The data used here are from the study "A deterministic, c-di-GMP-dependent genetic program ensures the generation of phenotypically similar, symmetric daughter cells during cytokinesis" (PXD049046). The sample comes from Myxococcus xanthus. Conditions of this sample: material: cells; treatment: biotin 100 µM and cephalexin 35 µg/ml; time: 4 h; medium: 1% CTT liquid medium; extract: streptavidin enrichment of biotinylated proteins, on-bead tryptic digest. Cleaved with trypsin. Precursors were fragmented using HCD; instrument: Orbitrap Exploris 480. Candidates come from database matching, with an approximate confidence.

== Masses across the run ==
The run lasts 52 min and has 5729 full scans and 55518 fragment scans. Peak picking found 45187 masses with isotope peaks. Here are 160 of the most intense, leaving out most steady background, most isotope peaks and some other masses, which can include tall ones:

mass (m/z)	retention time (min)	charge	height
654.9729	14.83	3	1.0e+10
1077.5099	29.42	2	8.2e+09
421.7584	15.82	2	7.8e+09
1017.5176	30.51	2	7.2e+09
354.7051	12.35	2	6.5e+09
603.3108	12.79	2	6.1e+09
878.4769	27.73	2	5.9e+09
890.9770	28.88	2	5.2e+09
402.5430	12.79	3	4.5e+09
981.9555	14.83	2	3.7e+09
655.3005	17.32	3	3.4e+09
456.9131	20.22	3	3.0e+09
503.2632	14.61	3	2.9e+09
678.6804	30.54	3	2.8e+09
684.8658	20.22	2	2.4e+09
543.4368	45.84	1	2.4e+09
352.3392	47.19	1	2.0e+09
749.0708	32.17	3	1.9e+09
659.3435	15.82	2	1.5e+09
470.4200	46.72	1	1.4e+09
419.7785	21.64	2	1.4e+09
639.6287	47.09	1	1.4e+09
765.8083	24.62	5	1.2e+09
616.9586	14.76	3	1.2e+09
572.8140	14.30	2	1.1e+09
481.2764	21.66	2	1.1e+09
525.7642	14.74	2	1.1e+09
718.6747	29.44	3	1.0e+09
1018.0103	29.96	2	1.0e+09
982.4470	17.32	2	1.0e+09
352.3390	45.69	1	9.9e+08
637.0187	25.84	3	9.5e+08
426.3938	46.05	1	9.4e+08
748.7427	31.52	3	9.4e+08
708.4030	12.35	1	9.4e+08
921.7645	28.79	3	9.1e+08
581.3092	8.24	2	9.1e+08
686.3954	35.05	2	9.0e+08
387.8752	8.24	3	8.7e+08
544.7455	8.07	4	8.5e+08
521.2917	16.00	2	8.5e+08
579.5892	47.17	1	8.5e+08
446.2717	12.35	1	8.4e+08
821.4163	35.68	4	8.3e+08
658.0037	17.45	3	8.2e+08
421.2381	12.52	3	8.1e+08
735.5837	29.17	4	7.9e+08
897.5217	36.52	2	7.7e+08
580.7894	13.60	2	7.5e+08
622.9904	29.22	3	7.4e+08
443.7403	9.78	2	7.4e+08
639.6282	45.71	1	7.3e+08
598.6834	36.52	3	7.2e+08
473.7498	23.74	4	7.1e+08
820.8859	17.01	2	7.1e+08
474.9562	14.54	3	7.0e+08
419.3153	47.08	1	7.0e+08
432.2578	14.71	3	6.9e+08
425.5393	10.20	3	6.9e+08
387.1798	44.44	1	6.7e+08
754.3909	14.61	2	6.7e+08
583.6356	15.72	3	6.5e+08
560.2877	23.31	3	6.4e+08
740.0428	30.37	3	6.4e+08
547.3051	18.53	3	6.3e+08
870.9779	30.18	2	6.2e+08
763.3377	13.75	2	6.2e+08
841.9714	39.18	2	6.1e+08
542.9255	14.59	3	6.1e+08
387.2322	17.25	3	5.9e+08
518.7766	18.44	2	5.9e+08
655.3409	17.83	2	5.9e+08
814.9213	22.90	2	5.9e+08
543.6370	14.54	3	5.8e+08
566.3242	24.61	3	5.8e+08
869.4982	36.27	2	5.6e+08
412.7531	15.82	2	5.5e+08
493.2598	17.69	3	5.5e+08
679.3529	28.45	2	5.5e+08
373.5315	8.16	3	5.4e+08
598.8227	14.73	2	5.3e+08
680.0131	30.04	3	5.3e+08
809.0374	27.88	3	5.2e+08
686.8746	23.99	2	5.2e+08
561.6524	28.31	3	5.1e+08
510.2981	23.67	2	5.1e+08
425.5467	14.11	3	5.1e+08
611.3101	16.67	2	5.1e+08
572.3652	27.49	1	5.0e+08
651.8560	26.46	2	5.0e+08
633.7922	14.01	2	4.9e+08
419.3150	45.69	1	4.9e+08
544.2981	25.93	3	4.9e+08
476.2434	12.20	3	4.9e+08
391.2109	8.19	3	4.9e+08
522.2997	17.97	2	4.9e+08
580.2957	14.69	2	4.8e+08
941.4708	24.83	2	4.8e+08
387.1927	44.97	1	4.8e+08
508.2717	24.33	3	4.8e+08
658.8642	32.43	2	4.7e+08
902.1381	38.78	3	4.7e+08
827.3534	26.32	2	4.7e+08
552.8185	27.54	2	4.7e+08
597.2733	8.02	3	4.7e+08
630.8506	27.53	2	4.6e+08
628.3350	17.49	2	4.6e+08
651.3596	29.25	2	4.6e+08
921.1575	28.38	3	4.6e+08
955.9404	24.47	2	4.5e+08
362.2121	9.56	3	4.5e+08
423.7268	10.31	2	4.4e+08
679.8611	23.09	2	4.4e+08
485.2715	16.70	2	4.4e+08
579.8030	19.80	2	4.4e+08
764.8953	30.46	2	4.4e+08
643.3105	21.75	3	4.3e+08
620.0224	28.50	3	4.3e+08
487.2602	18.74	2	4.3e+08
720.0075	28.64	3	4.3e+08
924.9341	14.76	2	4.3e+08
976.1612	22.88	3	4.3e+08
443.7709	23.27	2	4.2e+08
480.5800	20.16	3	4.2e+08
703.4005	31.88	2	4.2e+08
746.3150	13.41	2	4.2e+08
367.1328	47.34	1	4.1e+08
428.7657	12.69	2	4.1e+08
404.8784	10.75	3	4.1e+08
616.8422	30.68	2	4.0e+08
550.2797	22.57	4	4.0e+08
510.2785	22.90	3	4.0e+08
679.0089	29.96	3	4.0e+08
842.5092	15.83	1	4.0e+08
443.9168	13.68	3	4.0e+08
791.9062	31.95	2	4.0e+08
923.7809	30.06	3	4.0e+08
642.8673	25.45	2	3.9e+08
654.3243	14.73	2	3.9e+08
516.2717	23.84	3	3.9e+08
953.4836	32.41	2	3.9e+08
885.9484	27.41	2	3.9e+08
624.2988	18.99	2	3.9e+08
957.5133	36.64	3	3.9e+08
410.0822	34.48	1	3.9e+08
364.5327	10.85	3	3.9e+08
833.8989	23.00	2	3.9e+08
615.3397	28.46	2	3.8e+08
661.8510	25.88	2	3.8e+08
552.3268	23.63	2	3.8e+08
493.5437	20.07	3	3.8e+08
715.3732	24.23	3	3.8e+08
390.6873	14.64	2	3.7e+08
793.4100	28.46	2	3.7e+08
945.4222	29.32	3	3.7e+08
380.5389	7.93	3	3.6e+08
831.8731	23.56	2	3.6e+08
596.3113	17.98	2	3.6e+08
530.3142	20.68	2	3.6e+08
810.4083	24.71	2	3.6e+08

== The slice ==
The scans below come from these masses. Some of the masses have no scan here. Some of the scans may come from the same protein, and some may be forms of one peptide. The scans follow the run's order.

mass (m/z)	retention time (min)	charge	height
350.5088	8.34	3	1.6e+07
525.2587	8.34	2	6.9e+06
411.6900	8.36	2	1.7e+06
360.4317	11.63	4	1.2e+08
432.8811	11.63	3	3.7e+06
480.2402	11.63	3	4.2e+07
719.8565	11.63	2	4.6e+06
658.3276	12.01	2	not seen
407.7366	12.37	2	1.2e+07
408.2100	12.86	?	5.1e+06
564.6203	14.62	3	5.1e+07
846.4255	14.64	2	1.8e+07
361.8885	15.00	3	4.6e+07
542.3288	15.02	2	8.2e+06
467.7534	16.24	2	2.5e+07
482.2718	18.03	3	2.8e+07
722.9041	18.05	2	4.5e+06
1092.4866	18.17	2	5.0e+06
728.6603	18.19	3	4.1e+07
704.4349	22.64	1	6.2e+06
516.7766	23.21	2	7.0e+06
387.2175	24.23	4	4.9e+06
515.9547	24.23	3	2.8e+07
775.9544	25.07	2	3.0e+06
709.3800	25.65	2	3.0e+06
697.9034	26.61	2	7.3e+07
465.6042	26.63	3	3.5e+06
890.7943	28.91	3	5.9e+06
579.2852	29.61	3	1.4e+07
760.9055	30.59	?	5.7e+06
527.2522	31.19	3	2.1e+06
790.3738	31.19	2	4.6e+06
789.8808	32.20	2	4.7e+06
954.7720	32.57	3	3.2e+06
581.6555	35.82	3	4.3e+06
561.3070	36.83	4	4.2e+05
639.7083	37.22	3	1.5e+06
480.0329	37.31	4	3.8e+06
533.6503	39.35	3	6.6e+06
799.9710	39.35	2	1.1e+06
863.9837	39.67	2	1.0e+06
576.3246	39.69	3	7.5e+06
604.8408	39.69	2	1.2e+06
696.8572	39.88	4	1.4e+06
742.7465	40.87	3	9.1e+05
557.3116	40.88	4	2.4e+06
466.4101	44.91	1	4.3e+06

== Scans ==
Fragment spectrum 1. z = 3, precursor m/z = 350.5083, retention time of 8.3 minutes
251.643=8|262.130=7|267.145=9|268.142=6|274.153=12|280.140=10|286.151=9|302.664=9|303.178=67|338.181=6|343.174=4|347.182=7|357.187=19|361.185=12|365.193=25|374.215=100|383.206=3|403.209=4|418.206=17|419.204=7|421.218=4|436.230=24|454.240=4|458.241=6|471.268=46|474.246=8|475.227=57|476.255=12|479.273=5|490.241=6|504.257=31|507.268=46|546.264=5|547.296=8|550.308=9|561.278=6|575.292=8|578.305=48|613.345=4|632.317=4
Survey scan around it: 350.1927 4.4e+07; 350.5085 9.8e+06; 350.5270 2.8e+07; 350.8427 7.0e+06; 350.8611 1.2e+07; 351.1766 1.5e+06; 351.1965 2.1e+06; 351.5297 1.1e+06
Interpretation: AREFAGGEGR (almost certain)
From: DNA-directed RNA polymerase subunit beta' (rpoC, Q1D7U2)
Annotated peaks: 361.185: y3 | 418.206: y4 | 475.227: y5 | 546.264: y6 | 357.187: b3 | 504.257: b4 | 575.292: b5 | 632.317: b6 | 343.174: y3-18 | 547.296: a5
Looks chimeric with: NLHAAAPAGAR (3+, m/z 350.19): 303.178: y3 | 365.193: b3 | 374.215: y4 | 436.230: b4 | 471.268: y5 | 507.268: b5 | 578.305: b6 | 613.345: y7

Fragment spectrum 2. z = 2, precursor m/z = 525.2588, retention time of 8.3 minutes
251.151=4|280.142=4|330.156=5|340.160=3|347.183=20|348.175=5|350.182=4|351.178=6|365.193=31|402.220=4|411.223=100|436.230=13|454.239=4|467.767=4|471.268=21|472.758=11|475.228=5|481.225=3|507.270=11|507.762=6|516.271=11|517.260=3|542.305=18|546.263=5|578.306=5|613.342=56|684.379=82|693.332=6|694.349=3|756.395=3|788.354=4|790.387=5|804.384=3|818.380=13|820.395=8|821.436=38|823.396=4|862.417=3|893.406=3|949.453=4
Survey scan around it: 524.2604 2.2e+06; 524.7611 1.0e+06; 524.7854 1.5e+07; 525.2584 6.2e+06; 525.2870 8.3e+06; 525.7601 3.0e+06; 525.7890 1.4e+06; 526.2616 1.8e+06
Interpretation: AREFAGGEGR (highly likely)
From: DNA-directed RNA polymerase subunit beta' (rpoC, Q1D7U2)
Annotated peaks: 475.228: y5 | 546.263: y6 | 693.332: y7 | 818.380: b8 | 481.225: y9-17^2+ | 340.160: b3-17 | 790.387: a8
Looks chimeric with: NLHAAAPAGAR (2+, m/z 524.79): 365.193: b3 | 436.230: b4 | 471.268: y5 | 507.270: b5 | 542.305: y6 | 578.306: b6 | 613.342: y7 | 684.379: y8 | 821.436: y9

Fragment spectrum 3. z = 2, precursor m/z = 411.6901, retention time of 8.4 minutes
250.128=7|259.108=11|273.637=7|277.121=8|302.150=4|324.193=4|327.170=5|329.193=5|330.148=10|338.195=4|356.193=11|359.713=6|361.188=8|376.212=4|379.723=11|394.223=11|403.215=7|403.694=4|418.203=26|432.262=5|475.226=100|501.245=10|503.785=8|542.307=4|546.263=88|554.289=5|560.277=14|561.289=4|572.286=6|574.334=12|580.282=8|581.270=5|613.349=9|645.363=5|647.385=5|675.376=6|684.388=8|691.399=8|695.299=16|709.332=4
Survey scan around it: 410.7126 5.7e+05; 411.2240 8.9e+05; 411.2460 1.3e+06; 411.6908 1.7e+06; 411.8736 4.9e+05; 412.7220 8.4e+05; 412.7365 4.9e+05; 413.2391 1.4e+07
Against scan 1, the neutral mass is about 227.14 Da lighter. The peaks in common include that scan's y3, y4, y5 and y6. Shifted by that mass: that scan's b4 to 277.121 (b2 here).
Interpretation: EFAGGEGR (almost certain)
From: DNA-directed RNA polymerase subunit beta' (rpoC, Q1D7U2)
Annotated peaks: 361.188: y3 | 418.203: y4 | 475.226: y5 | 546.263: y6 | 273.637: y6^2+ | 277.121: b2 | 259.108: b2-18 | 330.148: b3-18

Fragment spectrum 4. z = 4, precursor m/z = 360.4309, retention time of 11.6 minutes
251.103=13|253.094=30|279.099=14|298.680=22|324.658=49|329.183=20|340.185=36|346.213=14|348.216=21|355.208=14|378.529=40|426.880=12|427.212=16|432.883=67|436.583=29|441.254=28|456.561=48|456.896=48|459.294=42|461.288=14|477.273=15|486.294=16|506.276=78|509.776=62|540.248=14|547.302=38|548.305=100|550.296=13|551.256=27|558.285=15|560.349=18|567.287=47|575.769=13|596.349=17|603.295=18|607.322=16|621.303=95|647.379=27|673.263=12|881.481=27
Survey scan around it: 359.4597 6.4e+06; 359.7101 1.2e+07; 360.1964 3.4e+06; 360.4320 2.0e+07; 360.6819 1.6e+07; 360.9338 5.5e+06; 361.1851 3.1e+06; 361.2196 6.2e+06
Interpretation: AAYDHGEVHLQAK (almost certain)
From: DNA-directed RNA polymerase subunit beta' (rpoC, Q1D7U2)
Annotated peaks: 346.213: y3 | 459.294: y4 | 596.349: y5 | 298.680: y5^2+ | 348.216: y6^2+ | 881.481: y8 | 441.254: y8^2+ | 509.776: y9^2+ | 340.185: y9^3+ | 567.287: y10^2+ | 378.529: y10^3+ | 432.883: y11^3+ | 456.561: y12^3+ | 329.183: y3-17 | 558.285: y10-18^2+ | 251.103: int(YD-28) | 253.094: int(DH) | 279.099: int(YD) | 456.896: y12^3+ isotope

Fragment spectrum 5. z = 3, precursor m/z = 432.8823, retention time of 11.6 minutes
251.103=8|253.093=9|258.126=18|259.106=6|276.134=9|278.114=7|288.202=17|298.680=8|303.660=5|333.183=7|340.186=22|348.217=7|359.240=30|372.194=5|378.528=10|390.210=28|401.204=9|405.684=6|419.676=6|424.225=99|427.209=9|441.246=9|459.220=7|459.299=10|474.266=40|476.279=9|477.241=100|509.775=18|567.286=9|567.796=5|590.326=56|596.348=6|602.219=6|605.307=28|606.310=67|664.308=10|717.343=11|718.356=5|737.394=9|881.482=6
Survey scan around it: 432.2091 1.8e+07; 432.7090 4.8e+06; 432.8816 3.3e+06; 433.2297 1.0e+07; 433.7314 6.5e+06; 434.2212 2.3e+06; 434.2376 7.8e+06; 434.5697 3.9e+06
Compared with scan 4, this peptide measures about 142.07 Da lighter. The two peak together, so the shorter may have broken off the longer in the ion source. Shared peaks include scan 4's y5^2+, y6^2+, y8, y8^2+, y9^2+, y9^3+, y10^2+ and y10^3+.
Interpretation: YDHGEVHLQAK (highly likely)
From: DNA-directed RNA polymerase subunit beta' (rpoC, Q1D7U2)
Annotated peaks: 459.299: y4 | 596.348: y5 | 298.680: y5^2+ | 348.217: y6^2+ | 881.482: y8 | 441.246: y8^2+ | 509.775: y9^2+ | 340.186: y9^3+ | 567.286: y10^2+ | 378.528: y10^3+ | 602.219: b5 | 419.676: b7^2+ | 251.103: a2 | 427.209: prec-17^3+

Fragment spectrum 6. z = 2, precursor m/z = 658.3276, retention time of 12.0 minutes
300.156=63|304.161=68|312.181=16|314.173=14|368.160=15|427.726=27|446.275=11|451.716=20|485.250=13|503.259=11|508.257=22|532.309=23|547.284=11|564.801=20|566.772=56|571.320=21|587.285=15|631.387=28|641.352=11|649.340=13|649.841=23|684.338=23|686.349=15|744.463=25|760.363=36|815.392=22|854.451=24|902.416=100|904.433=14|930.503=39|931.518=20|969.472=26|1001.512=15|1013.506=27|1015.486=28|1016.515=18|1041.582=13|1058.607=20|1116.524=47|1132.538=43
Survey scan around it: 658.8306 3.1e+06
Interpretation: GELISEDKMHR with an M+1 precursor (almost certain)
From: DNA-directed RNA polymerase subunit beta' (rpoC, Q1D7U2)
Annotated peaks: 312.181: y2 | 571.320: y4 | 686.349: y5 | 815.392: y6 | 902.416: y7 | 451.716: y7^2+ | 508.257: y8^2+ | 564.801: y9^2+ | 300.156: b3 | 427.726: b8-18^2+

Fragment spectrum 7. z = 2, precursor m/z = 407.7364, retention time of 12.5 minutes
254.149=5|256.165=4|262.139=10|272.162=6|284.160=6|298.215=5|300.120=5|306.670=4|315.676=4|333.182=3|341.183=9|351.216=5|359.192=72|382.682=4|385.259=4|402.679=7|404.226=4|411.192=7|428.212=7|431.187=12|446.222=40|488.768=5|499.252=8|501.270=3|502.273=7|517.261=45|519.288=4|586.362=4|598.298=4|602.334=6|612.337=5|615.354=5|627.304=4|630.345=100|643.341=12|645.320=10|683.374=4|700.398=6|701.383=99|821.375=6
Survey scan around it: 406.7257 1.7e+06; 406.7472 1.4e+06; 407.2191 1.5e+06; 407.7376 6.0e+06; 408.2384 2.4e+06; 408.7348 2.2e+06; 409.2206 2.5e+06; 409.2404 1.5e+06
Interpretation: IALASPDK (almost certain)
From: DNA-directed RNA polymerase subunit beta' (rpoC, Q1D7U2)
Annotated peaks: 262.139: y2 | 359.192: y3 | 446.222: y4 | 517.261: y5 | 630.345: y6 | 315.676: y6^2+ | 701.383: y7 | 298.215: b3 | 341.183: y3-18 | 428.212: y4-18 | 499.252: y5-18 | 612.337: y6-18 | 306.670: y6-18^2+ | 683.374: y7-18 | 254.149: int(LAS-18) | 256.165: int(ALA) | 272.162: int(LAS) | 300.120: int(SPD)

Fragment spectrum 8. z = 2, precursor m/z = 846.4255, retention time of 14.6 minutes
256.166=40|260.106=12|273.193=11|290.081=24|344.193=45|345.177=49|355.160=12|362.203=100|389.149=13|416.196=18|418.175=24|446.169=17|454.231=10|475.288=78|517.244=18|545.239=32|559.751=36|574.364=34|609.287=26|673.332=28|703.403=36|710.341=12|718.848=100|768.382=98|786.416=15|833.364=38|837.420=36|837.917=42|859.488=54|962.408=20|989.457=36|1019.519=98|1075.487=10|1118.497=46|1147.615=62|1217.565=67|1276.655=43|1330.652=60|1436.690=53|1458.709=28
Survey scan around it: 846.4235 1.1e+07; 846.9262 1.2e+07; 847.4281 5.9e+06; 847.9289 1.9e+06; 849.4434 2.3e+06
Interpretation: GVVC[Carbamidomethyl]EKC[Carbamidomethyl]GVEVIQSK (almost certain)
From: DNA-directed RNA polymerase subunit beta' (rpoC, Q1D7U2)
Annotated peaks: 362.203: y3 | 475.288: y4 | 703.403: y6 | 859.488: y8 | 1019.519: y9 | 1147.615: y10 | 1276.655: y11 | 1436.690: y12 | 718.848: y12^2+ | 768.382: y13^2+ | 256.166: b3 | 416.196: b4 | 545.239: b5 | 673.332: b6 | 833.364: b7 | 989.457: b9 | 1118.497: b10 | 559.751: b10^2+ | 1217.565: b11 | 609.287: b11^2+ | 1330.652: b12 | 1458.709: b13 | 344.193: y3-18 | 345.177: y3-17 | 710.341: y12-17^2+ | 517.244: a5 | 837.420: prec-18^2+ | 837.917: prec-17^2+ | 260.106: int(VC[Carbamidomethyl]) | 290.081: int(C[Carbamidomethyl]E) | 389.149: int(VC[Carbamidomethyl]E) | 418.175: int(C[Carbamidomethyl]EK) | 446.169: int(C[Carbamidomethyl]GVE)

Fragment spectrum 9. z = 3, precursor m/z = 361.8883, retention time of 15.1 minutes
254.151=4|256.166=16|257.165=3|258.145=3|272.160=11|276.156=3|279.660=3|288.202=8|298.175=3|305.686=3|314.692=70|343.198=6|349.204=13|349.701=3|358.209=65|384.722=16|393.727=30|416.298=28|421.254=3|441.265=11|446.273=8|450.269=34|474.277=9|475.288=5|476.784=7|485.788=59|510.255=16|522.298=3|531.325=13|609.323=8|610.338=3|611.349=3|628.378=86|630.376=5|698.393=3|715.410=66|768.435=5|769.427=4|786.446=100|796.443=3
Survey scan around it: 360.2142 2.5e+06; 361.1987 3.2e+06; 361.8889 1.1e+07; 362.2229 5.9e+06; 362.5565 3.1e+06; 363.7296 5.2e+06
Against scan 7, the neutral mass is about 269.18 Da heavier. Shifted by that mass, divided by the ion's charge: that scan's y2 to 531.325 (y4 here), y3 to 628.378 (y5 here), y4 to 715.410 (y6 here), y5 to 786.446 (y7 here), y6^2+ to 450.269 (y8^2+ here).
Interpretation: IALASPDKIR (almost certain)
From: DNA-directed RNA polymerase subunit beta' (rpoC, Q1D7U2)
Annotated peaks: 288.202: y2 | 416.298: y3 | 531.325: y4 | 628.378: y5 | 314.692: y5^2+ | 715.410: y6 | 358.209: y6^2+ | 786.446: y7 | 393.727: y7^2+ | 450.269: y8^2+ | 485.788: y9^2+ | 611.349: y5-17 | 305.686: y5-18^2+ | 349.204: y6-18^2+ | 768.435: y7-18 | 769.427: y7-17 | 384.722: y7-18^2+ | 441.265: y8-18^2+ | 476.784: y9-18^2+ | 446.273: b9-18^2+ | 254.151: int(LAS-18) | 256.166: int(ALA) | 272.160: int(LAS) | 343.198: int(ALAS)

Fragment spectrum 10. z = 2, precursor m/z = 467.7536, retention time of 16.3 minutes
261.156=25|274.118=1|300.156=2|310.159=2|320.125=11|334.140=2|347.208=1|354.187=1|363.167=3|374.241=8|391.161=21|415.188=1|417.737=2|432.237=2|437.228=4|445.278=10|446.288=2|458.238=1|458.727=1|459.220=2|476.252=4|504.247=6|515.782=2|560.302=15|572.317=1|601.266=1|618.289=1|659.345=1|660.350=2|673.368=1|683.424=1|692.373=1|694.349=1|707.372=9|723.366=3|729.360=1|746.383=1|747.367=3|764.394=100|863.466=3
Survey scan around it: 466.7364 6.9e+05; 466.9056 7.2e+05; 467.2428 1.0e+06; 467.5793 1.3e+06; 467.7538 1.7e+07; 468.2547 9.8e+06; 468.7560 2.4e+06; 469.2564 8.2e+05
Interpretation: AVGFDAINK (almost certain)
From: DNA-directed RNA polymerase subunit beta' (rpoC, Q1D7U2)
Annotated peaks: 261.156: y2 | 374.241: y3 | 445.278: y4 | 560.302: y5 | 707.372: y6 | 354.187: y6^2+ | 764.394: y7 | 863.466: y8 | 432.237: y8^2+ | 746.383: y7-18 | 747.367: y7-17 | 300.156: int(DAI) | 320.125: int(GFD) | 334.140: int(FDA) | 391.161: int(GFDA)

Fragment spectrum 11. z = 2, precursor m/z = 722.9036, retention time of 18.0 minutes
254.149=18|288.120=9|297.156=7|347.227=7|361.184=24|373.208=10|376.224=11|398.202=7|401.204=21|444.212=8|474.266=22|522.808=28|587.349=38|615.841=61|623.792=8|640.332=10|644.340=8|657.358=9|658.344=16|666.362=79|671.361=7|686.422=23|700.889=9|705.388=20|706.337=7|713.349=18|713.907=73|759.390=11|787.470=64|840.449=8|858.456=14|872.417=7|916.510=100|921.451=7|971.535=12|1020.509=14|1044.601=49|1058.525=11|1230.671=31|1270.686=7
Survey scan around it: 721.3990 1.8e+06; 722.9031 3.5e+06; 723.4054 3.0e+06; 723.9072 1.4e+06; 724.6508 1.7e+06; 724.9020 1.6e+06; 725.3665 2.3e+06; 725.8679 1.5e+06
Interpretation: LTGEKETVLLADR (almost certain)
From: DNA-directed RNA polymerase subunit beta' (rpoC, Q1D7U2)
Annotated peaks: 361.184: y3 | 474.266: y4 | 587.349: y5 | 686.422: y6 | 787.470: y7 | 916.510: y8 | 1044.601: y9 | 522.808: y9^2+ | 1230.671: y11 | 615.841: y11^2+ | 666.362: y12^2+ | 401.204: b4 | 658.344: b6 | 759.390: b7 | 858.456: b8 | 971.535: b9 | 1270.686: b12 | 657.358: y12-18^2+ | 254.149: b3-18 | 640.332: b6-18 | 840.449: b8-18 | 373.208: a4 | 713.907: prec-18^2+ | 288.120: int(TGE) | 444.212: int(GEKE)

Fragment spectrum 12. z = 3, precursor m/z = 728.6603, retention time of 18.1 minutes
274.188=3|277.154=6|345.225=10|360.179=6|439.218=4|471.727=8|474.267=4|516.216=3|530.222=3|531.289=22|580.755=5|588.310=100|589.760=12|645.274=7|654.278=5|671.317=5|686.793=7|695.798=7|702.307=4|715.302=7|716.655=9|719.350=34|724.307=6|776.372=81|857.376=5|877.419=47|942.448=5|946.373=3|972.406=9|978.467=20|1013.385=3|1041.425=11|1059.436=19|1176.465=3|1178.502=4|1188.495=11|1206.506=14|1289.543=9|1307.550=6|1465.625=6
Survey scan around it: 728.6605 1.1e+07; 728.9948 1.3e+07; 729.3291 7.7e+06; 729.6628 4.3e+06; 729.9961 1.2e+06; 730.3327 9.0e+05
Interpretation: LYQEHGEDSFTTGMGGEAVR (almost certain)
From: DNA-directed RNA polymerase subunit beta' (rpoC, Q1D7U2)
Annotated peaks: 274.188: y2 | 345.225: y3 | 474.267: y4 | 531.289: y5 | 588.310: y6 | 719.350: y7 | 360.179: y7^2+ | 776.372: y8 | 877.419: y9 | 439.218: y9^2+ | 978.467: y10 | 277.154: b2 | 671.317: b5 | 857.376: b7 | 972.406: b8 | 1059.436: b9 | 530.222: b9^2+ | 1206.506: b10 | 1307.550: b11 | 654.278: b11^2+ | 1465.625: b13 | 1041.425: b9-18 | 1188.495: b10-18 | 1289.543: b11-18 | 645.274: b11-18^2+ | 695.798: b12-18^2+ | 724.307: b13-18^2+

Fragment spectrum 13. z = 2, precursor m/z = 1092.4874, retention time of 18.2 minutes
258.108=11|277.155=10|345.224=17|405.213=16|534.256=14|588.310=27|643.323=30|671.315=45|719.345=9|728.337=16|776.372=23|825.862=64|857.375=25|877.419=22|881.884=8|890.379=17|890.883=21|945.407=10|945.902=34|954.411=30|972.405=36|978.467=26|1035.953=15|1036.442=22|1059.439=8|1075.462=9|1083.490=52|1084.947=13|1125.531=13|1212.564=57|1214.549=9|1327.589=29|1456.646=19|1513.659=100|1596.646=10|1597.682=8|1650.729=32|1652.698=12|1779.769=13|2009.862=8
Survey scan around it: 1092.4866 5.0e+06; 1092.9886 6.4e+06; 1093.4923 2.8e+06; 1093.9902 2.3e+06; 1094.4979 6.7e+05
Same neutral mass as scan 12, at another charge and at about the same time. Shared peaks include scan 12's b8, b9, y3, y6, y7, y8, y9 and y10.
Interpretation: LYQEHGEDSFTTGMGGEAVR (almost certain)
From: DNA-directed RNA polymerase subunit beta' (rpoC, Q1D7U2)
Annotated peaks: 345.224: y3 | 588.310: y6 | 719.345: y7 | 776.372: y8 | 877.419: y9 | 978.467: y10 | 1125.531: y11 | 1212.564: y12 | 1327.589: y13 | 1456.646: y14 | 1513.659: y15 | 1650.729: y16 | 825.862: y16^2+ | 1779.769: y17 | 890.379: y17^2+ | 954.411: y18^2+ | 1035.953: y19^2+ | 277.155: b2 | 405.213: b3 | 534.256: b4 | 671.315: b5 | 728.337: b6 | 857.375: b7 | 972.405: b8 | 1059.439: b9 | 2009.862: b19 | 945.407: y18-18^2+ | 945.902: y18-17^2+ | 643.323: a5 | 1083.490: prec-18^2+ | 258.108: int(QE) | 890.883: y17^2+ isotope

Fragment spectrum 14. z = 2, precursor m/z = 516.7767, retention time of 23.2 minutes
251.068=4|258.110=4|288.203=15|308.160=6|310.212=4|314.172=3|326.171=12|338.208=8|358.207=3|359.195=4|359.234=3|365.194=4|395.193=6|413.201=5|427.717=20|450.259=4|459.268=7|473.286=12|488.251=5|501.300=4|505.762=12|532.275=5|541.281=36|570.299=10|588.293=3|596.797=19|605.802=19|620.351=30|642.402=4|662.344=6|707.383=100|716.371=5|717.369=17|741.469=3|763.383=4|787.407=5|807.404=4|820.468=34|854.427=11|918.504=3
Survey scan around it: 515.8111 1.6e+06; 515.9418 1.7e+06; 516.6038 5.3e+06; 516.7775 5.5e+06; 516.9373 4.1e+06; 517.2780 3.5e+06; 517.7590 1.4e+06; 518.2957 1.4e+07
Interpretation: DPLSFNAIR (almost certain)
From: DNA-directed RNA polymerase subunit beta' (rpoC, Q1D7U2)
Annotated peaks: 288.203: y2 | 473.286: y4 | 620.351: y5 | 707.383: y6 | 820.468: y7 | 459.268: y8^2+ | 326.171: b3 | 413.201: b4 | 450.259: y8-18^2+ | 308.160: b3-18 | 395.193: b4-18

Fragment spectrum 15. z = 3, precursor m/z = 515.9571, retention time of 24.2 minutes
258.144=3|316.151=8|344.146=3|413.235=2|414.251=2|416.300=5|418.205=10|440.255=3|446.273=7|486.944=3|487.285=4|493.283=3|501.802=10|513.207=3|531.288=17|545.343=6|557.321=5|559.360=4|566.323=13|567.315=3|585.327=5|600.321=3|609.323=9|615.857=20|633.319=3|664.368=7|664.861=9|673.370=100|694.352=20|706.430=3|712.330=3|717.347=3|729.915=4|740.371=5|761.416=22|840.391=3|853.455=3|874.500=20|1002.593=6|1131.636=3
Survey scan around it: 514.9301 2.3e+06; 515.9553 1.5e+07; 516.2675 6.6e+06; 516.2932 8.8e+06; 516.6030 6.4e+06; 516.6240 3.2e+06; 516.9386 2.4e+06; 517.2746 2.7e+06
Interpretation: SLDVEKLSEELRK (highly likely)
From: DNA-directed RNA polymerase subunit beta' (rpoC, Q1D7U2)
Annotated peaks: 416.300: y3 | 545.343: y4 | 761.416: y6 | 874.500: y7 | 1002.593: y8 | 501.802: y8^2+ | 1131.636: y9 | 566.323: y9^2+ | 615.857: y10^2+ | 673.370: y11^2+ | 729.915: y12^2+ | 486.944: y12^3+ | 316.151: b3 | 493.283: y8-17^2+ | 557.321: y9-18^2+ | 664.368: y11-18^2+ | 664.861: y11-17^2+ | 258.144: int(EK) | 344.146: int(DVE)
Looks chimeric with: KPMEPEQFITAVR (3+, m/z 515.94): 446.273: y4 | 559.360: y5 | 706.430: y6 | 712.330: b6 | 840.391: b7

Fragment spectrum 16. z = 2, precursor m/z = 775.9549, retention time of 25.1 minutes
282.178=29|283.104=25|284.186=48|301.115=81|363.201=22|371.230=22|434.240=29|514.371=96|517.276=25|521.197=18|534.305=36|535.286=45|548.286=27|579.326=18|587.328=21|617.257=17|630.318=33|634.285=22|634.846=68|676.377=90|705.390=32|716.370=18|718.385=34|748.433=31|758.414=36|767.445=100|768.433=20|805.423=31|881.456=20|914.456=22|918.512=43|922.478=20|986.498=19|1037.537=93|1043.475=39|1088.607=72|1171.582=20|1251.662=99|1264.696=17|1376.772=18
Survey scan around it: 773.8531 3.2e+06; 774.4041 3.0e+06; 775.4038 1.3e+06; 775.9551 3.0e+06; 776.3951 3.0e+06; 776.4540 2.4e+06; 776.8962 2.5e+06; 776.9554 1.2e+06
Interpretation: RLQELNAPDIIIR (about even)
From: DNA-directed RNA polymerase subunit beta' (rpoC, Q1D7U2), if the peptide is right
Annotated peaks: 514.371: y4 | 1037.537: b9 | 1376.772: b12 | 1264.696: y11-17 | 767.445: prec-17^2+

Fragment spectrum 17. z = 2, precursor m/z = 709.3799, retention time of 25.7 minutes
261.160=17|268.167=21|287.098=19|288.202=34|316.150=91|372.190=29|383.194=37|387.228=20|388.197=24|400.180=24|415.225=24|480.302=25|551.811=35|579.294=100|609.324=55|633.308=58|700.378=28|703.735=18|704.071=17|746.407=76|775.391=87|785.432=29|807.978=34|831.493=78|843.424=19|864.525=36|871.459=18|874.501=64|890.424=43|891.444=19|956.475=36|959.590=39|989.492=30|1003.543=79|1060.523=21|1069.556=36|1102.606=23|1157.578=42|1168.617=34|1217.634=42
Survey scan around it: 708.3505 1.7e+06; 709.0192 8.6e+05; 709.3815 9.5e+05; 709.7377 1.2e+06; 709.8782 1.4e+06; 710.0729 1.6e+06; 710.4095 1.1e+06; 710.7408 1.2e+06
Relative to scan 15, the neutral mass is about 128.10 Da lighter. Shared peaks include scan 15's b3. Shifted by that mass: scan 15's y3 to 288.202 (y2 here), y6 to 633.308 (y5 here), y7 to 746.407 (y6 here), y8 to 874.501 (y7 here), y9 to 1003.543 (y8 here).
Interpretation: SLDVEKLSEELR (almost certain)
From: DNA-directed RNA polymerase subunit beta' (rpoC, Q1D7U2)
Annotated peaks: 288.202: y2 | 633.308: y5 | 746.407: y6 | 874.501: y7 | 1003.543: y8 | 1102.606: y9 | 551.811: y9^2+ | 1217.634: y10 | 609.324: y10^2+ | 316.150: b3 | 415.225: b4 | 785.432: b7 | 700.378: prec-18^2+
Looks chimeric with: GGDGILKEGEIVKGTVVQVTK (3+, m/z 709.74): 287.098: b4 | 400.180: b5 | 831.493: y8 | 956.475: b10 | 959.590: y9 | 1069.556: b11 | 1168.617: b12

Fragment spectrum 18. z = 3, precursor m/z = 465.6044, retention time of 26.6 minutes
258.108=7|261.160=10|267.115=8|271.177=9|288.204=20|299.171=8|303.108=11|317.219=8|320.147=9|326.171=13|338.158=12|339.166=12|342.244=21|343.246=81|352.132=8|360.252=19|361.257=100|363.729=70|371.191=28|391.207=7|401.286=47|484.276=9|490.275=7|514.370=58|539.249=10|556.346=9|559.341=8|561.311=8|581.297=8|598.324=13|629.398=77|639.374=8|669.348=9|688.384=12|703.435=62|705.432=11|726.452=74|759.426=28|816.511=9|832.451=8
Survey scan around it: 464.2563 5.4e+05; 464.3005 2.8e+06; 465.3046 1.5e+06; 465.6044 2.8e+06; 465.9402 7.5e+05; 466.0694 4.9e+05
Interpretation: LQELNAPDIIIR (almost certain)
From: DNA-directed RNA polymerase subunit beta' (rpoC, Q1D7U2)
Annotated peaks: 288.204: y2 | 401.286: y3 | 514.370: y4 | 629.398: y5 | 726.452: y6 | 363.729: y6^2+ | 371.191: b3 | 484.276: b4 | 598.324: b5 | 271.177: y2-17 | 581.297: b5-17 | 258.108: int(QE) | 299.171: int(LNA) | 326.171: int(PDI)

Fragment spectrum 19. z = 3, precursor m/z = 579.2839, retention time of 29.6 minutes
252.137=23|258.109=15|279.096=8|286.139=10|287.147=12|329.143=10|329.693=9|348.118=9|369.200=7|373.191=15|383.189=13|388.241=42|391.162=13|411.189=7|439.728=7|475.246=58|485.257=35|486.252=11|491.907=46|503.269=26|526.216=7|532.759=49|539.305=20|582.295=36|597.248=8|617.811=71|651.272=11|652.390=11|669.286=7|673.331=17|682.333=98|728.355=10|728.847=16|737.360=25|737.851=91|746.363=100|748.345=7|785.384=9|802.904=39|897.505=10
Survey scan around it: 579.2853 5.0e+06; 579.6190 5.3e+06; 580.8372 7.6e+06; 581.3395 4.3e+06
Interpretation: MLQEAVDALFDN[Deamidated]GRR (almost certain)
From: DNA-directed RNA polymerase subunit beta' (rpoC, Q1D7U2)
Annotated peaks: 388.241: y3 | 503.269: y4 | 252.137: y4^2+ | 383.189: y6^2+ | 439.728: y7^2+ | 475.246: y8^2+ | 532.759: y9^2+ | 582.295: y10^2+ | 617.811: y11^2+ | 682.333: y12^2+ | 746.363: y13^2+ | 802.904: y14^2+ | 373.191: b3 | 485.257: y4-18 | 673.331: y12-18^2+ | 737.360: y13-18^2+ | 737.851: y13-17^2+ | 258.109: int(QE) | 286.139: int(AVD) | 329.143: int(QEA)

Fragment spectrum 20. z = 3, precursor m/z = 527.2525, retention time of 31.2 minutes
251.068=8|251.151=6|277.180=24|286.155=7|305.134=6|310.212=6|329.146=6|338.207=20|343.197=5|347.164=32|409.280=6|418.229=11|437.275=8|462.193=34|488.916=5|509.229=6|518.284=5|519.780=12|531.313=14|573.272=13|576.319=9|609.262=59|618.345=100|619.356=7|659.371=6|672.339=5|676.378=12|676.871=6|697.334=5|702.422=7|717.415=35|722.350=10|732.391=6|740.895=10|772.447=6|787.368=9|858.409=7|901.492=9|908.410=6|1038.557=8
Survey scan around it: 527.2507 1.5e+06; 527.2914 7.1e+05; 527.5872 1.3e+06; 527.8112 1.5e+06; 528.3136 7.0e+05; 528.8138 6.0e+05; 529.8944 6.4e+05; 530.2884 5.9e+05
Interpretation: MLQEAVDALFDN[Deamidated]GR (highly likely)
From: DNA-directed RNA polymerase subunit beta' (rpoC, Q1D7U2)
Annotated peaks: 347.164: y3 | 462.193: y4 | 609.262: y5 | 305.134: y5^2+ | 722.350: y6 | 908.410: y8 | 573.272: b5 | 672.339: b6 | 787.368: b7 | 858.409: b8 | 329.146: int(QEA)

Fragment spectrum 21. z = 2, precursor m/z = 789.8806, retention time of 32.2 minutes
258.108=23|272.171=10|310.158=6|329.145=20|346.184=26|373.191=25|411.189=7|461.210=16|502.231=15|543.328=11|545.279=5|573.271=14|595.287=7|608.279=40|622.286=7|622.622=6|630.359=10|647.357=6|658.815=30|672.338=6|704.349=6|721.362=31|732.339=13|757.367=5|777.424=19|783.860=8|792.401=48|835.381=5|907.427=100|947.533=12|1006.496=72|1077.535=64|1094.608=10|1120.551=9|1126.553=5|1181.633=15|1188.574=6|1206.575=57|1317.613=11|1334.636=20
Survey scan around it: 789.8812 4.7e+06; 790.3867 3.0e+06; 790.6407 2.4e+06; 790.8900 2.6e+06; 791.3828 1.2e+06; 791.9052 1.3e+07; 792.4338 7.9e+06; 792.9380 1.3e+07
Compared with scan 20, the neutral mass is about 0.99 Da lighter. Recurring here: that scan's b5 and b6. Moved by the same mass: scan 20's y3 to 346.184, y4 to 461.210, y5 to 608.279, y6 to 721.362, y8 to 907.427.
Interpretation: MLQEAVDALFDNGR (almost certain)
From: DNA-directed RNA polymerase subunit beta' (rpoC, Q1D7U2)
Annotated peaks: 346.184: y3 | 461.210: y4 | 608.279: y5 | 721.362: y6 | 792.401: y7 | 907.427: y8 | 1006.496: y9 | 1077.535: y10 | 1206.575: y11 | 1334.636: y12 | 373.191: b3 | 502.231: b4 | 573.271: b5 | 672.338: b6 | 1188.574: y11-18 | 1317.613: y12-17 | 658.815: y12-18^2+ | 545.279: a5 | 258.108: int(QE) | 329.145: int(QEA)
Looks chimeric with: HVTGEAHPPDYPHQPSNISFGIFSPLTGR (4+, m/z 790.39): 543.328: y5 | 595.287: b6 | 630.359: y6 | 732.339: b7 | 777.424: y7 | 947.533: y9 | 1181.633: y11

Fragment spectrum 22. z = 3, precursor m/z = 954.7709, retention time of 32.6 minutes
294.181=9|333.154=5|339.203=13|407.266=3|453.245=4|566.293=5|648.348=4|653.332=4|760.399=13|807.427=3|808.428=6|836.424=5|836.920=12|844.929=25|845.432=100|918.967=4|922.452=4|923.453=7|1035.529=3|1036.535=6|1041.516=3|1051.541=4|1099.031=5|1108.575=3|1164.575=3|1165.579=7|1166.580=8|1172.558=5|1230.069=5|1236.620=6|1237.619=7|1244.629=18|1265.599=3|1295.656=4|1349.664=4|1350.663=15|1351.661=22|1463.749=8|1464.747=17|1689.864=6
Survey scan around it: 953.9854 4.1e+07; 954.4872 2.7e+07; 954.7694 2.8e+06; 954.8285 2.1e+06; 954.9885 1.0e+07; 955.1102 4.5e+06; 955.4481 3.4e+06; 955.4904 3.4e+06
Interpretation: AFNADFDGDQMAVHVPLSIEAQMEAR (about even)
From: DNA-directed RNA polymerase subunit beta' (rpoC, Q1D7U2), if the peptide is right
Annotated peaks: 1244.629: y11 | 1041.516: y19^2+ | 1099.031: y20^2+ | 1172.558: y21^2+ | 1230.069: y22^2+ | 1265.599: y23^2+ | 333.154: b3 | 1463.749: y13-17

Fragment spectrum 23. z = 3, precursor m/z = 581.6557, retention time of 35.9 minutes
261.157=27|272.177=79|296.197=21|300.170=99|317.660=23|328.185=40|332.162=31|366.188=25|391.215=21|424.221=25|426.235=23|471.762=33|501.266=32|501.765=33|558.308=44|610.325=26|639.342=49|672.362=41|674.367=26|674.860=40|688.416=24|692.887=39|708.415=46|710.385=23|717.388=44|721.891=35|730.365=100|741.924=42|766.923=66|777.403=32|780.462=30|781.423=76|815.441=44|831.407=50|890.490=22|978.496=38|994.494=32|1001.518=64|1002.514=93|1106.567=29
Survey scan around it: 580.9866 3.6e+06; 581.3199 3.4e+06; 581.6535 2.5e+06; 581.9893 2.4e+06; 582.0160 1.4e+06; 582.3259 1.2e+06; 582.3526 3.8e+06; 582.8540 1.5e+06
Interpretation: IM[Oxidation]ALELFKPFIYNK (highly likely)
From: DNA-directed RNA polymerase subunit beta' (rpoC, Q1D7U2)
Annotated peaks: 261.157: y2 | 424.221: y3 | 781.423: y6 | 391.215: y6^2+ | 741.924: y12^2+ | 815.441: y13^2+ | 332.162: b3

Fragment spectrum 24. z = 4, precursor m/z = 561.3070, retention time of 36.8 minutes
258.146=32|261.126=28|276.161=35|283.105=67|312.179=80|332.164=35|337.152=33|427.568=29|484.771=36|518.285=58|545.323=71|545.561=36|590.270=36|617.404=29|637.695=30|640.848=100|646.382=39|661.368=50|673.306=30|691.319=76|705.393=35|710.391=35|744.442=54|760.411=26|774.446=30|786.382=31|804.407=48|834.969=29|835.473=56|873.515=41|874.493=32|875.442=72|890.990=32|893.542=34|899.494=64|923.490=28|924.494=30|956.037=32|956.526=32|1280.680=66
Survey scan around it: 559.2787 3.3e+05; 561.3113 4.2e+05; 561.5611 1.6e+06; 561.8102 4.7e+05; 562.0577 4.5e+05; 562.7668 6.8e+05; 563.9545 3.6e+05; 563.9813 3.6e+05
Against scan 23, the neutral mass is about 499.25 Da heavier. Recurring here: scan 23's b3. Moved by the same mass, divided by the ion's charge: that scan's y2 to 760.411 (y6 here), y3 to 923.490 (y7 here), y6 to 1280.680 (y10 here), y6^2+ to 640.848 (y10^2+ here).
Interpretation: IM[Oxidation]ALELFKPFIYNKLEEK (highly likely)
From: DNA-directed RNA polymerase subunit beta' (rpoC, Q1D7U2)
Annotated peaks: 518.285: y4 | 646.382: y5 | 760.411: y6 | 923.490: y7 | 1280.680: y10 | 640.848: y10^2+ | 427.568: y10^3+ | 834.969: y13^2+ | 899.494: y14^2+ | 956.037: y15^2+ | 637.695: y15^3+ | 661.368: y16^3+ | 710.391: y17^3+ | 261.126: b2 | 332.164: b3 | 258.146: y2-18 | 890.990: y14-17^2+ | 835.473: y13^2+ isotope | 924.494: y7 isotope

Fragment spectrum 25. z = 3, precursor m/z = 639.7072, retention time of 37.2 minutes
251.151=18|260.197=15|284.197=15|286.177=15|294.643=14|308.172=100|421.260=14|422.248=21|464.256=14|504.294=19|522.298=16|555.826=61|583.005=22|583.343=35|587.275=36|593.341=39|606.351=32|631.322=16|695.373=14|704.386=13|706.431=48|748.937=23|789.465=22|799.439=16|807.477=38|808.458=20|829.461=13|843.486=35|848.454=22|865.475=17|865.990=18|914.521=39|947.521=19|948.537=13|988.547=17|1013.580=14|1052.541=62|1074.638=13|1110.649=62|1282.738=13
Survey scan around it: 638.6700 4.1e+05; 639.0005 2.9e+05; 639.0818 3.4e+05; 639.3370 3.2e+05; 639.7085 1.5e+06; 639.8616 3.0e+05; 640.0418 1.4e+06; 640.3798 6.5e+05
Interpretation: LGHITLATPVAHIWFLK (almost certain)
From: DNA-directed RNA polymerase subunit beta' (rpoC, Q1D7U2)
Annotated peaks: 260.197: y2 | 593.341: y4 | 843.486: y6 | 422.248: y6^2+ | 914.521: y7 | 1013.580: y8 | 1110.649: y9 | 555.826: y9^2+ | 1282.738: y11 | 748.937: y13^2+ | 583.005: y15^3+ | 308.172: b3 | 421.260: b4 | 522.298: b5 | 706.431: b7 | 807.477: b8 | 1074.638: b11 | 606.351: b12^2+ | 829.461: b15^2+ | 504.294: b5-18 | 789.465: b8-18 | 251.151: int(HI) | 286.177: int(TLA) | 704.386: int(PVAHIW) | 583.343: y15^3+ isotope

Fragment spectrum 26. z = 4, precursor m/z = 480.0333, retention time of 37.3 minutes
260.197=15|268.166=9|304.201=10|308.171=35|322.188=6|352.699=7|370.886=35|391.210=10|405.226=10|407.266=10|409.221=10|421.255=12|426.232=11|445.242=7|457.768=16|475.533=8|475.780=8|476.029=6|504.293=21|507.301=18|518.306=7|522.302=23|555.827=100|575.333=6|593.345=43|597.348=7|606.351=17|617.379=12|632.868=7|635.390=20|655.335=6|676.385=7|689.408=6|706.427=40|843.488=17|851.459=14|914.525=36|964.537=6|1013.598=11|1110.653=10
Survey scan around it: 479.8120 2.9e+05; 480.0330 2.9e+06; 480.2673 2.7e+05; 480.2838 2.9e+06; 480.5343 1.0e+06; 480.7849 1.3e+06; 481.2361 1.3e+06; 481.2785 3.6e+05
The same neutral mass as scan 25, in a different charge state and at about the same time. Shared peaks include that scan's b12^2+, y2, y4, y6, y7, y8, y9 and y9^2+.
Interpretation: LGHITLATPVAHIWFLK (almost certain)
From: DNA-directed RNA polymerase subunit beta' (rpoC, Q1D7U2)
Annotated peaks: 260.197: y2 | 407.266: y3 | 593.345: y4 | 843.488: y6 | 914.525: y7 | 457.768: y7^2+ | 1013.598: y8 | 507.301: y8^2+ | 1110.653: y9 | 555.827: y9^2+ | 370.886: y9^3+ | 308.171: b3 | 421.255: b4 | 522.302: b5 | 635.390: b6 | 706.427: b7 | 606.351: b12^2+ | 504.293: b14^3+ | 575.333: y4-18 | 689.408: y5-17 | 632.868: y11-18^2+ | 617.379: b6-18 | 597.348: b12-18^2+ | 475.533: prec-18^4+ | 475.780: prec-17^4+ | 268.166: int(PVA) | 322.188: int(AHI) | 405.226: int(PVAH) | 409.221: int(GHIT) | 518.306: int(PVAHI) | 476.029: prec-17^4+ isotope

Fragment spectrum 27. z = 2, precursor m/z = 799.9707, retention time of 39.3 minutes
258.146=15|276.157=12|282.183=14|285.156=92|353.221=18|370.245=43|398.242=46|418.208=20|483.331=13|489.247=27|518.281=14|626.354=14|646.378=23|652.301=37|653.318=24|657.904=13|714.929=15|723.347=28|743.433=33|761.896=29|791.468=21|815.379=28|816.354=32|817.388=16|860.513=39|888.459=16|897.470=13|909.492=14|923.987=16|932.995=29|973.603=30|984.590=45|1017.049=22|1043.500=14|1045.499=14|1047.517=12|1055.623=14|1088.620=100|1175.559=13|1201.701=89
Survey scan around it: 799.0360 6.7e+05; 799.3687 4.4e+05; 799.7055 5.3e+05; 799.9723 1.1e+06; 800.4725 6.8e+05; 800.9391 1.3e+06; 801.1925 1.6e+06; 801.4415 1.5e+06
Interpretation: IGNLLDITLKELEK (almost certain)
From: DNA-directed RNA polymerase subunit beta' (rpoC, Q1D7U2)
Annotated peaks: 276.157: y2 | 518.281: y4 | 646.378: y5 | 860.513: y7 | 973.603: y8 | 1088.620: y9 | 1201.701: y10 | 657.904: y11^2+ | 714.929: y12^2+ | 743.433: y13^2+ | 285.156: b3 | 398.242: b4 | 626.354: b6 | 258.146: y2-18 | 370.245: a4 | 791.468: prec-17^2+

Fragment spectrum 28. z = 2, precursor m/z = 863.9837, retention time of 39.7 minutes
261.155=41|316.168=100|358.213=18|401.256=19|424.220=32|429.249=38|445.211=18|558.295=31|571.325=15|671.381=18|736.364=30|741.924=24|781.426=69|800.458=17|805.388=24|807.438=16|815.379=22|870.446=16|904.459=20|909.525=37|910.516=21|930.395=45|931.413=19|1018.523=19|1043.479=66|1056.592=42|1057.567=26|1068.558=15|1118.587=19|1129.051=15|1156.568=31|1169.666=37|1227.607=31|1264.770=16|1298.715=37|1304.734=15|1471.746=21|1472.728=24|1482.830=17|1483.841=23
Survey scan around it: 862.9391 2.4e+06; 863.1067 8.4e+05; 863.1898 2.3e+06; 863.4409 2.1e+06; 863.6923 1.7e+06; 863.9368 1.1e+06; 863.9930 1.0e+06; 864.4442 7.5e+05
Compared with scan 23, this peptide measures about 15.99 Da lighter. Recurring here: that scan's y2, y3, y6 and y12^2+. Moved by the same mass, divided by the ion's charge: that scan's b3 to 316.168, y13^2+ to 807.438.
Interpretation: IMALELFKPFIYNK (almost certain)
From: DNA-directed RNA polymerase subunit beta' (rpoC, Q1D7U2)
Annotated peaks: 261.155: y2 | 424.220: y3 | 781.426: y6 | 909.525: y7 | 1056.592: y8 | 1169.666: y9 | 1298.715: y10 | 1482.830: y12 | 741.924: y12^2+ | 807.438: y13^2+ | 316.168: b3 | 429.249: b4 | 558.295: b5 | 671.381: b6 | 401.256: a4 | 358.213: int(PFI) | 445.211: int(MALE) | 1483.841: y12 isotope
Looks chimeric with: IAAPFAILDSMYTASR (2+, m/z 863.94): 571.325: b6 | 930.395: y8 | 1043.479: y9 | 1156.568: y10 | 1227.607: y11

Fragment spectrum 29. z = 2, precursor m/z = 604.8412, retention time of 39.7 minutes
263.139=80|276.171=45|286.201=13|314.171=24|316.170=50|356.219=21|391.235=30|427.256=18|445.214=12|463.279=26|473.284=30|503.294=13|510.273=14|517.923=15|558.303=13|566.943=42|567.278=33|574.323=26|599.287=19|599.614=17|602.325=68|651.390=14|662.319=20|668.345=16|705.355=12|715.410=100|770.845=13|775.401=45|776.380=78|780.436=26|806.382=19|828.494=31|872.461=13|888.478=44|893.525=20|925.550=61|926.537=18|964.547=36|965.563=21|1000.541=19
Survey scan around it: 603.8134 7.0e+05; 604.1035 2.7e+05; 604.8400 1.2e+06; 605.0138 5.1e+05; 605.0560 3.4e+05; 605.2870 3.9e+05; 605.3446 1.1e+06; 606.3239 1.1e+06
Against scan 28, this peptide measures about 518.29 Da lighter. Shared peaks include scan 28's b3 and b5. Shifted by that mass: that scan's y6 to 263.139 (y2 here), y7 to 391.235 (y3 here), y9 to 651.390 (y5 here), y10 to 780.436 (y6 here), y12 to 964.547 (y8 here).
Interpretation: IMALELFKPF (almost certain)
From: DNA-directed RNA polymerase subunit beta' (rpoC, Q1D7U2)
Annotated peaks: 263.139: y2 | 391.235: y3 | 651.390: y5 | 780.436: y6 | 893.525: y7 | 964.547: y8 | 316.170: b3 | 558.303: b5 | 314.171: int(ALE) | 356.219: int(LEL) | 427.256: int(ALEL) | 445.214: int(MALE)

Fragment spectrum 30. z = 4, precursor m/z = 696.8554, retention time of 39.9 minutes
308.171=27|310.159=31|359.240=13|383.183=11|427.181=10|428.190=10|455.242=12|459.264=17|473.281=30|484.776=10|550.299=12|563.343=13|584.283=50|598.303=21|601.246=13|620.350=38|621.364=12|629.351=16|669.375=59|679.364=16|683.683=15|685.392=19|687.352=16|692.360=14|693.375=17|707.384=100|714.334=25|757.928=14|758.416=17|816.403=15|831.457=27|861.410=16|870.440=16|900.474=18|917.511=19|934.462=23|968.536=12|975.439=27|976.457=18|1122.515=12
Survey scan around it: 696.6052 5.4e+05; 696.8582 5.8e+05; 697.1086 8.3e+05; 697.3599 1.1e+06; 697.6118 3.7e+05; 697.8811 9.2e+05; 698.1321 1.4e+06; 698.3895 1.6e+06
Interpretation: MK[Biotin]DIFNFFEKPKDPLSFNAIR with an M+1 precursor (highly likely)
From: DNA-directed RNA polymerase subunit beta' (rpoC, Q1D7U2)
Annotated peaks: 359.240: y3 | 473.281: y4 | 620.350: y5 | 707.384: y6 | 917.511: y8 | 459.264: y8^2+ | 629.351: y11^2+ | 757.928: y13^2+ | 831.457: y14^2+ | 601.246: b3 | 714.334: b4 | 861.410: b5 | 975.439: b6 | 1122.515: b7 | 870.440: b20^3+ | 692.360: prec-17^4+

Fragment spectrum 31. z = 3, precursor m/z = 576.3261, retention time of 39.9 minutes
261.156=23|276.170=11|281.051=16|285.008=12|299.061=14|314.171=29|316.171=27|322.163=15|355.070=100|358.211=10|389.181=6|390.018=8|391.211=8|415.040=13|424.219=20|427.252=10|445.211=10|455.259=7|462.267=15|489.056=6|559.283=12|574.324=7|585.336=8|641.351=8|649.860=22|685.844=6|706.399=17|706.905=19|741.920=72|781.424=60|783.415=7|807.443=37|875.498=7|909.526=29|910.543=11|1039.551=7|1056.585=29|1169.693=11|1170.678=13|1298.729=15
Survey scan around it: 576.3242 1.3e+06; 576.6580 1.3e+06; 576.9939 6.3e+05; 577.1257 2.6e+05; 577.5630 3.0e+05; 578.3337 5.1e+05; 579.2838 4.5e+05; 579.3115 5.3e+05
The same neutral mass as scan 28, at another charge and at about the same time. Recurring here: that scan's y2, y3, y6, y7, y8, y10, y12^2+ and y13^2+.
Interpretation: IMALELFKPFIYNK (almost certain)
From: DNA-directed RNA polymerase subunit beta' (rpoC, Q1D7U2)
Annotated peaks: 261.156: y2 | 424.219: y3 | 781.424: y6 | 391.211: y6^2+ | 909.526: y7 | 455.259: y7^2+ | 1056.585: y8 | 1169.693: y9 | 585.336: y9^2+ | 1298.729: y10 | 649.860: y10^2+ | 706.399: y11^2+ | 741.920: y12^2+ | 807.443: y13^2+ | 316.171: b3 | 1039.551: y8-17 | 641.351: y10-17^2+ | 276.170: int(FK) | 314.171: int(ALE) | 358.211: int(PFI) | 427.252: int(ALEL) | 445.211: int(MALE) | 706.905: y11^2+ isotope

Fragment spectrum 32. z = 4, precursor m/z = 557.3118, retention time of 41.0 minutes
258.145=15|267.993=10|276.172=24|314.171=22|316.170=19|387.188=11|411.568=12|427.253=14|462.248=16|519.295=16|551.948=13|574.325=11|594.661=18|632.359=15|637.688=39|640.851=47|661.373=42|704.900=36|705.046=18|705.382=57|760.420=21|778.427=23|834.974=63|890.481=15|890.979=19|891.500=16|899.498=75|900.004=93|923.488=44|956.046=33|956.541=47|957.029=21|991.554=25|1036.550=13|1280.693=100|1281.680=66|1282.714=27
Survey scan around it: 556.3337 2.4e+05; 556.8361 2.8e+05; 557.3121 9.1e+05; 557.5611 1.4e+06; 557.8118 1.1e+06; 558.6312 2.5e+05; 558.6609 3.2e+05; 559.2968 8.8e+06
Relative to scan 24, the neutral mass is about 15.98 Da lighter. The peaks in common include scan 24's y7, y10, y10^2+, y13^2+, y14^2+, y15^2+, y15^3+ and y16^3+.
Interpretation: IMALELFKPFIYNKLEEK (almost certain)
From: DNA-directed RNA polymerase subunit beta' (rpoC, Q1D7U2)
Annotated peaks: 760.420: y6 | 923.488: y7 | 462.248: y7^2+ | 1280.693: y10 | 640.851: y10^2+ | 704.900: y11^2+ | 778.427: y12^2+ | 519.295: y12^3+ | 834.974: y13^2+ | 899.498: y14^2+ | 956.046: y15^2+ | 637.688: y15^3+ | 991.554: y16^2+ | 661.373: y16^3+ | 705.046: y17^3+ | 316.170: b3 | 258.145: y2-18 | 387.188: y3-18 | 890.481: y14-18^2+ | 890.979: y14-17^2+ | 276.172: int(FK) | 314.171: int(ALE) | 900.004: y14^2+ isotope | 956.541: y15^2+ isotope

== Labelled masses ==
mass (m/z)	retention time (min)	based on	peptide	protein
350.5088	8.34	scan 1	AREFAGGEGR	rpoC
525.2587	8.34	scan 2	AREFAGGEGR	rpoC
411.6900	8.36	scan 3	EFAGGEGR	rpoC
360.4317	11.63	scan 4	AAYDHGEVHLQAK	rpoC
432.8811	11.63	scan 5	YDHGEVHLQAK	rpoC
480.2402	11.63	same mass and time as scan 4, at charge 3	AAYDHGEVHLQAK	rpoC
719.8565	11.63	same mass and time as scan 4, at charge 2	AAYDHGEVHLQAK	rpoC
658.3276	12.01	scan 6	GELISEDKMHR with an M+1 precursor	rpoC
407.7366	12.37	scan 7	IALASPDK	rpoC
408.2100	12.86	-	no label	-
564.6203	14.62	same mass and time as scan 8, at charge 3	GVVC[Carbamidomethyl]EKC[Carbamidomethyl]GVEVIQSK	rpoC
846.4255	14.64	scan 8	GVVC[Carbamidomethyl]EKC[Carbamidomethyl]GVEVIQSK	rpoC
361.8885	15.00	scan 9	IALASPDKIR	rpoC
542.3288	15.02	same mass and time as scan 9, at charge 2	IALASPDKIR	rpoC
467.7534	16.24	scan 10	AVGFDAINK	rpoC
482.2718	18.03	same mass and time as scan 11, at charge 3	LTGEKETVLLADR	rpoC
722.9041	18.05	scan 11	LTGEKETVLLADR	rpoC
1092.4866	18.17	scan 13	LYQEHGEDSFTTGMGGEAVR	rpoC
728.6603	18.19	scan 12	LYQEHGEDSFTTGMGGEAVR	rpoC
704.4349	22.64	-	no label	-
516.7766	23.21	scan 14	DPLSFNAIR	rpoC
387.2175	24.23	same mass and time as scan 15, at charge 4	SLDVEKLSEELRK	rpoC
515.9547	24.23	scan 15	SLDVEKLSEELRK	rpoC
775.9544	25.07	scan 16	RLQELNAPDIIIR (uncertain)	rpoC, if the peptide is right
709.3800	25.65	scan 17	SLDVEKLSEELR	rpoC
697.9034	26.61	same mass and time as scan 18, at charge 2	LQELNAPDIIIR	rpoC
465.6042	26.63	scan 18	LQELNAPDIIIR	rpoC
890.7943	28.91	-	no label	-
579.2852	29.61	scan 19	MLQEAVDALFDN[Deamidated]GRR	rpoC
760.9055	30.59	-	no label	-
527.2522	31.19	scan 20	MLQEAVDALFDN[Deamidated]GR	rpoC
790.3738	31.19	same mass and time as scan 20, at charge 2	MLQEAVDALFDN[Deamidated]GR	rpoC
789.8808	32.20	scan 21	MLQEAVDALFDNGR	rpoC
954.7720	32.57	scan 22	AFNADFDGDQMAVHVPLSIEAQMEAR (uncertain)	rpoC, if the peptide is right
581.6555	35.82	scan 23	IM[Oxidation]ALELFKPFIYNK	rpoC
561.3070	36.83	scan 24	IM[Oxidation]ALELFKPFIYNKLEEK	rpoC
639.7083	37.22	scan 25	LGHITLATPVAHIWFLK	rpoC
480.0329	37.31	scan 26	LGHITLATPVAHIWFLK	rpoC
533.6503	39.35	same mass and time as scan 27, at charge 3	IGNLLDITLKELEK	rpoC
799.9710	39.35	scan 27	IGNLLDITLKELEK	rpoC
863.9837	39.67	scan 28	IMALELFKPFIYNK	rpoC
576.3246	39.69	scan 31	IMALELFKPFIYNK	rpoC
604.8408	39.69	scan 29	IMALELFKPF	rpoC
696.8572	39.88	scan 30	MK[Biotin]DIFNFFEKPKDPLSFNAIR with an M+1 precursor	rpoC
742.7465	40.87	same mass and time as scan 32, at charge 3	IMALELFKPFIYNKLEEK	rpoC
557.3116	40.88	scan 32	IMALELFKPFIYNKLEEK	rpoC
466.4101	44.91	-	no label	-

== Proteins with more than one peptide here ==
- Scans 1, 2, 3, 4, 5, 6, 7, 8, 9, 10, 11, 12, 13, 14, 15, 17, 18, 19, 20, 21, 23, 24, 25, 26, 27, 28, 29, 30, 31 and 32: 23 peptides of DNA-directed RNA polymerase subunit beta' (rpoC, Q1D7U2). These scans cover residues 1-31, 82-96, 102-118, 124-137, 157-187, 192-204, 283-294, 299-313, 372-389, 517-526, 536-548, 574-582 and 599-611 of its 1403 residues. Scans 16 and 22 may belong here too.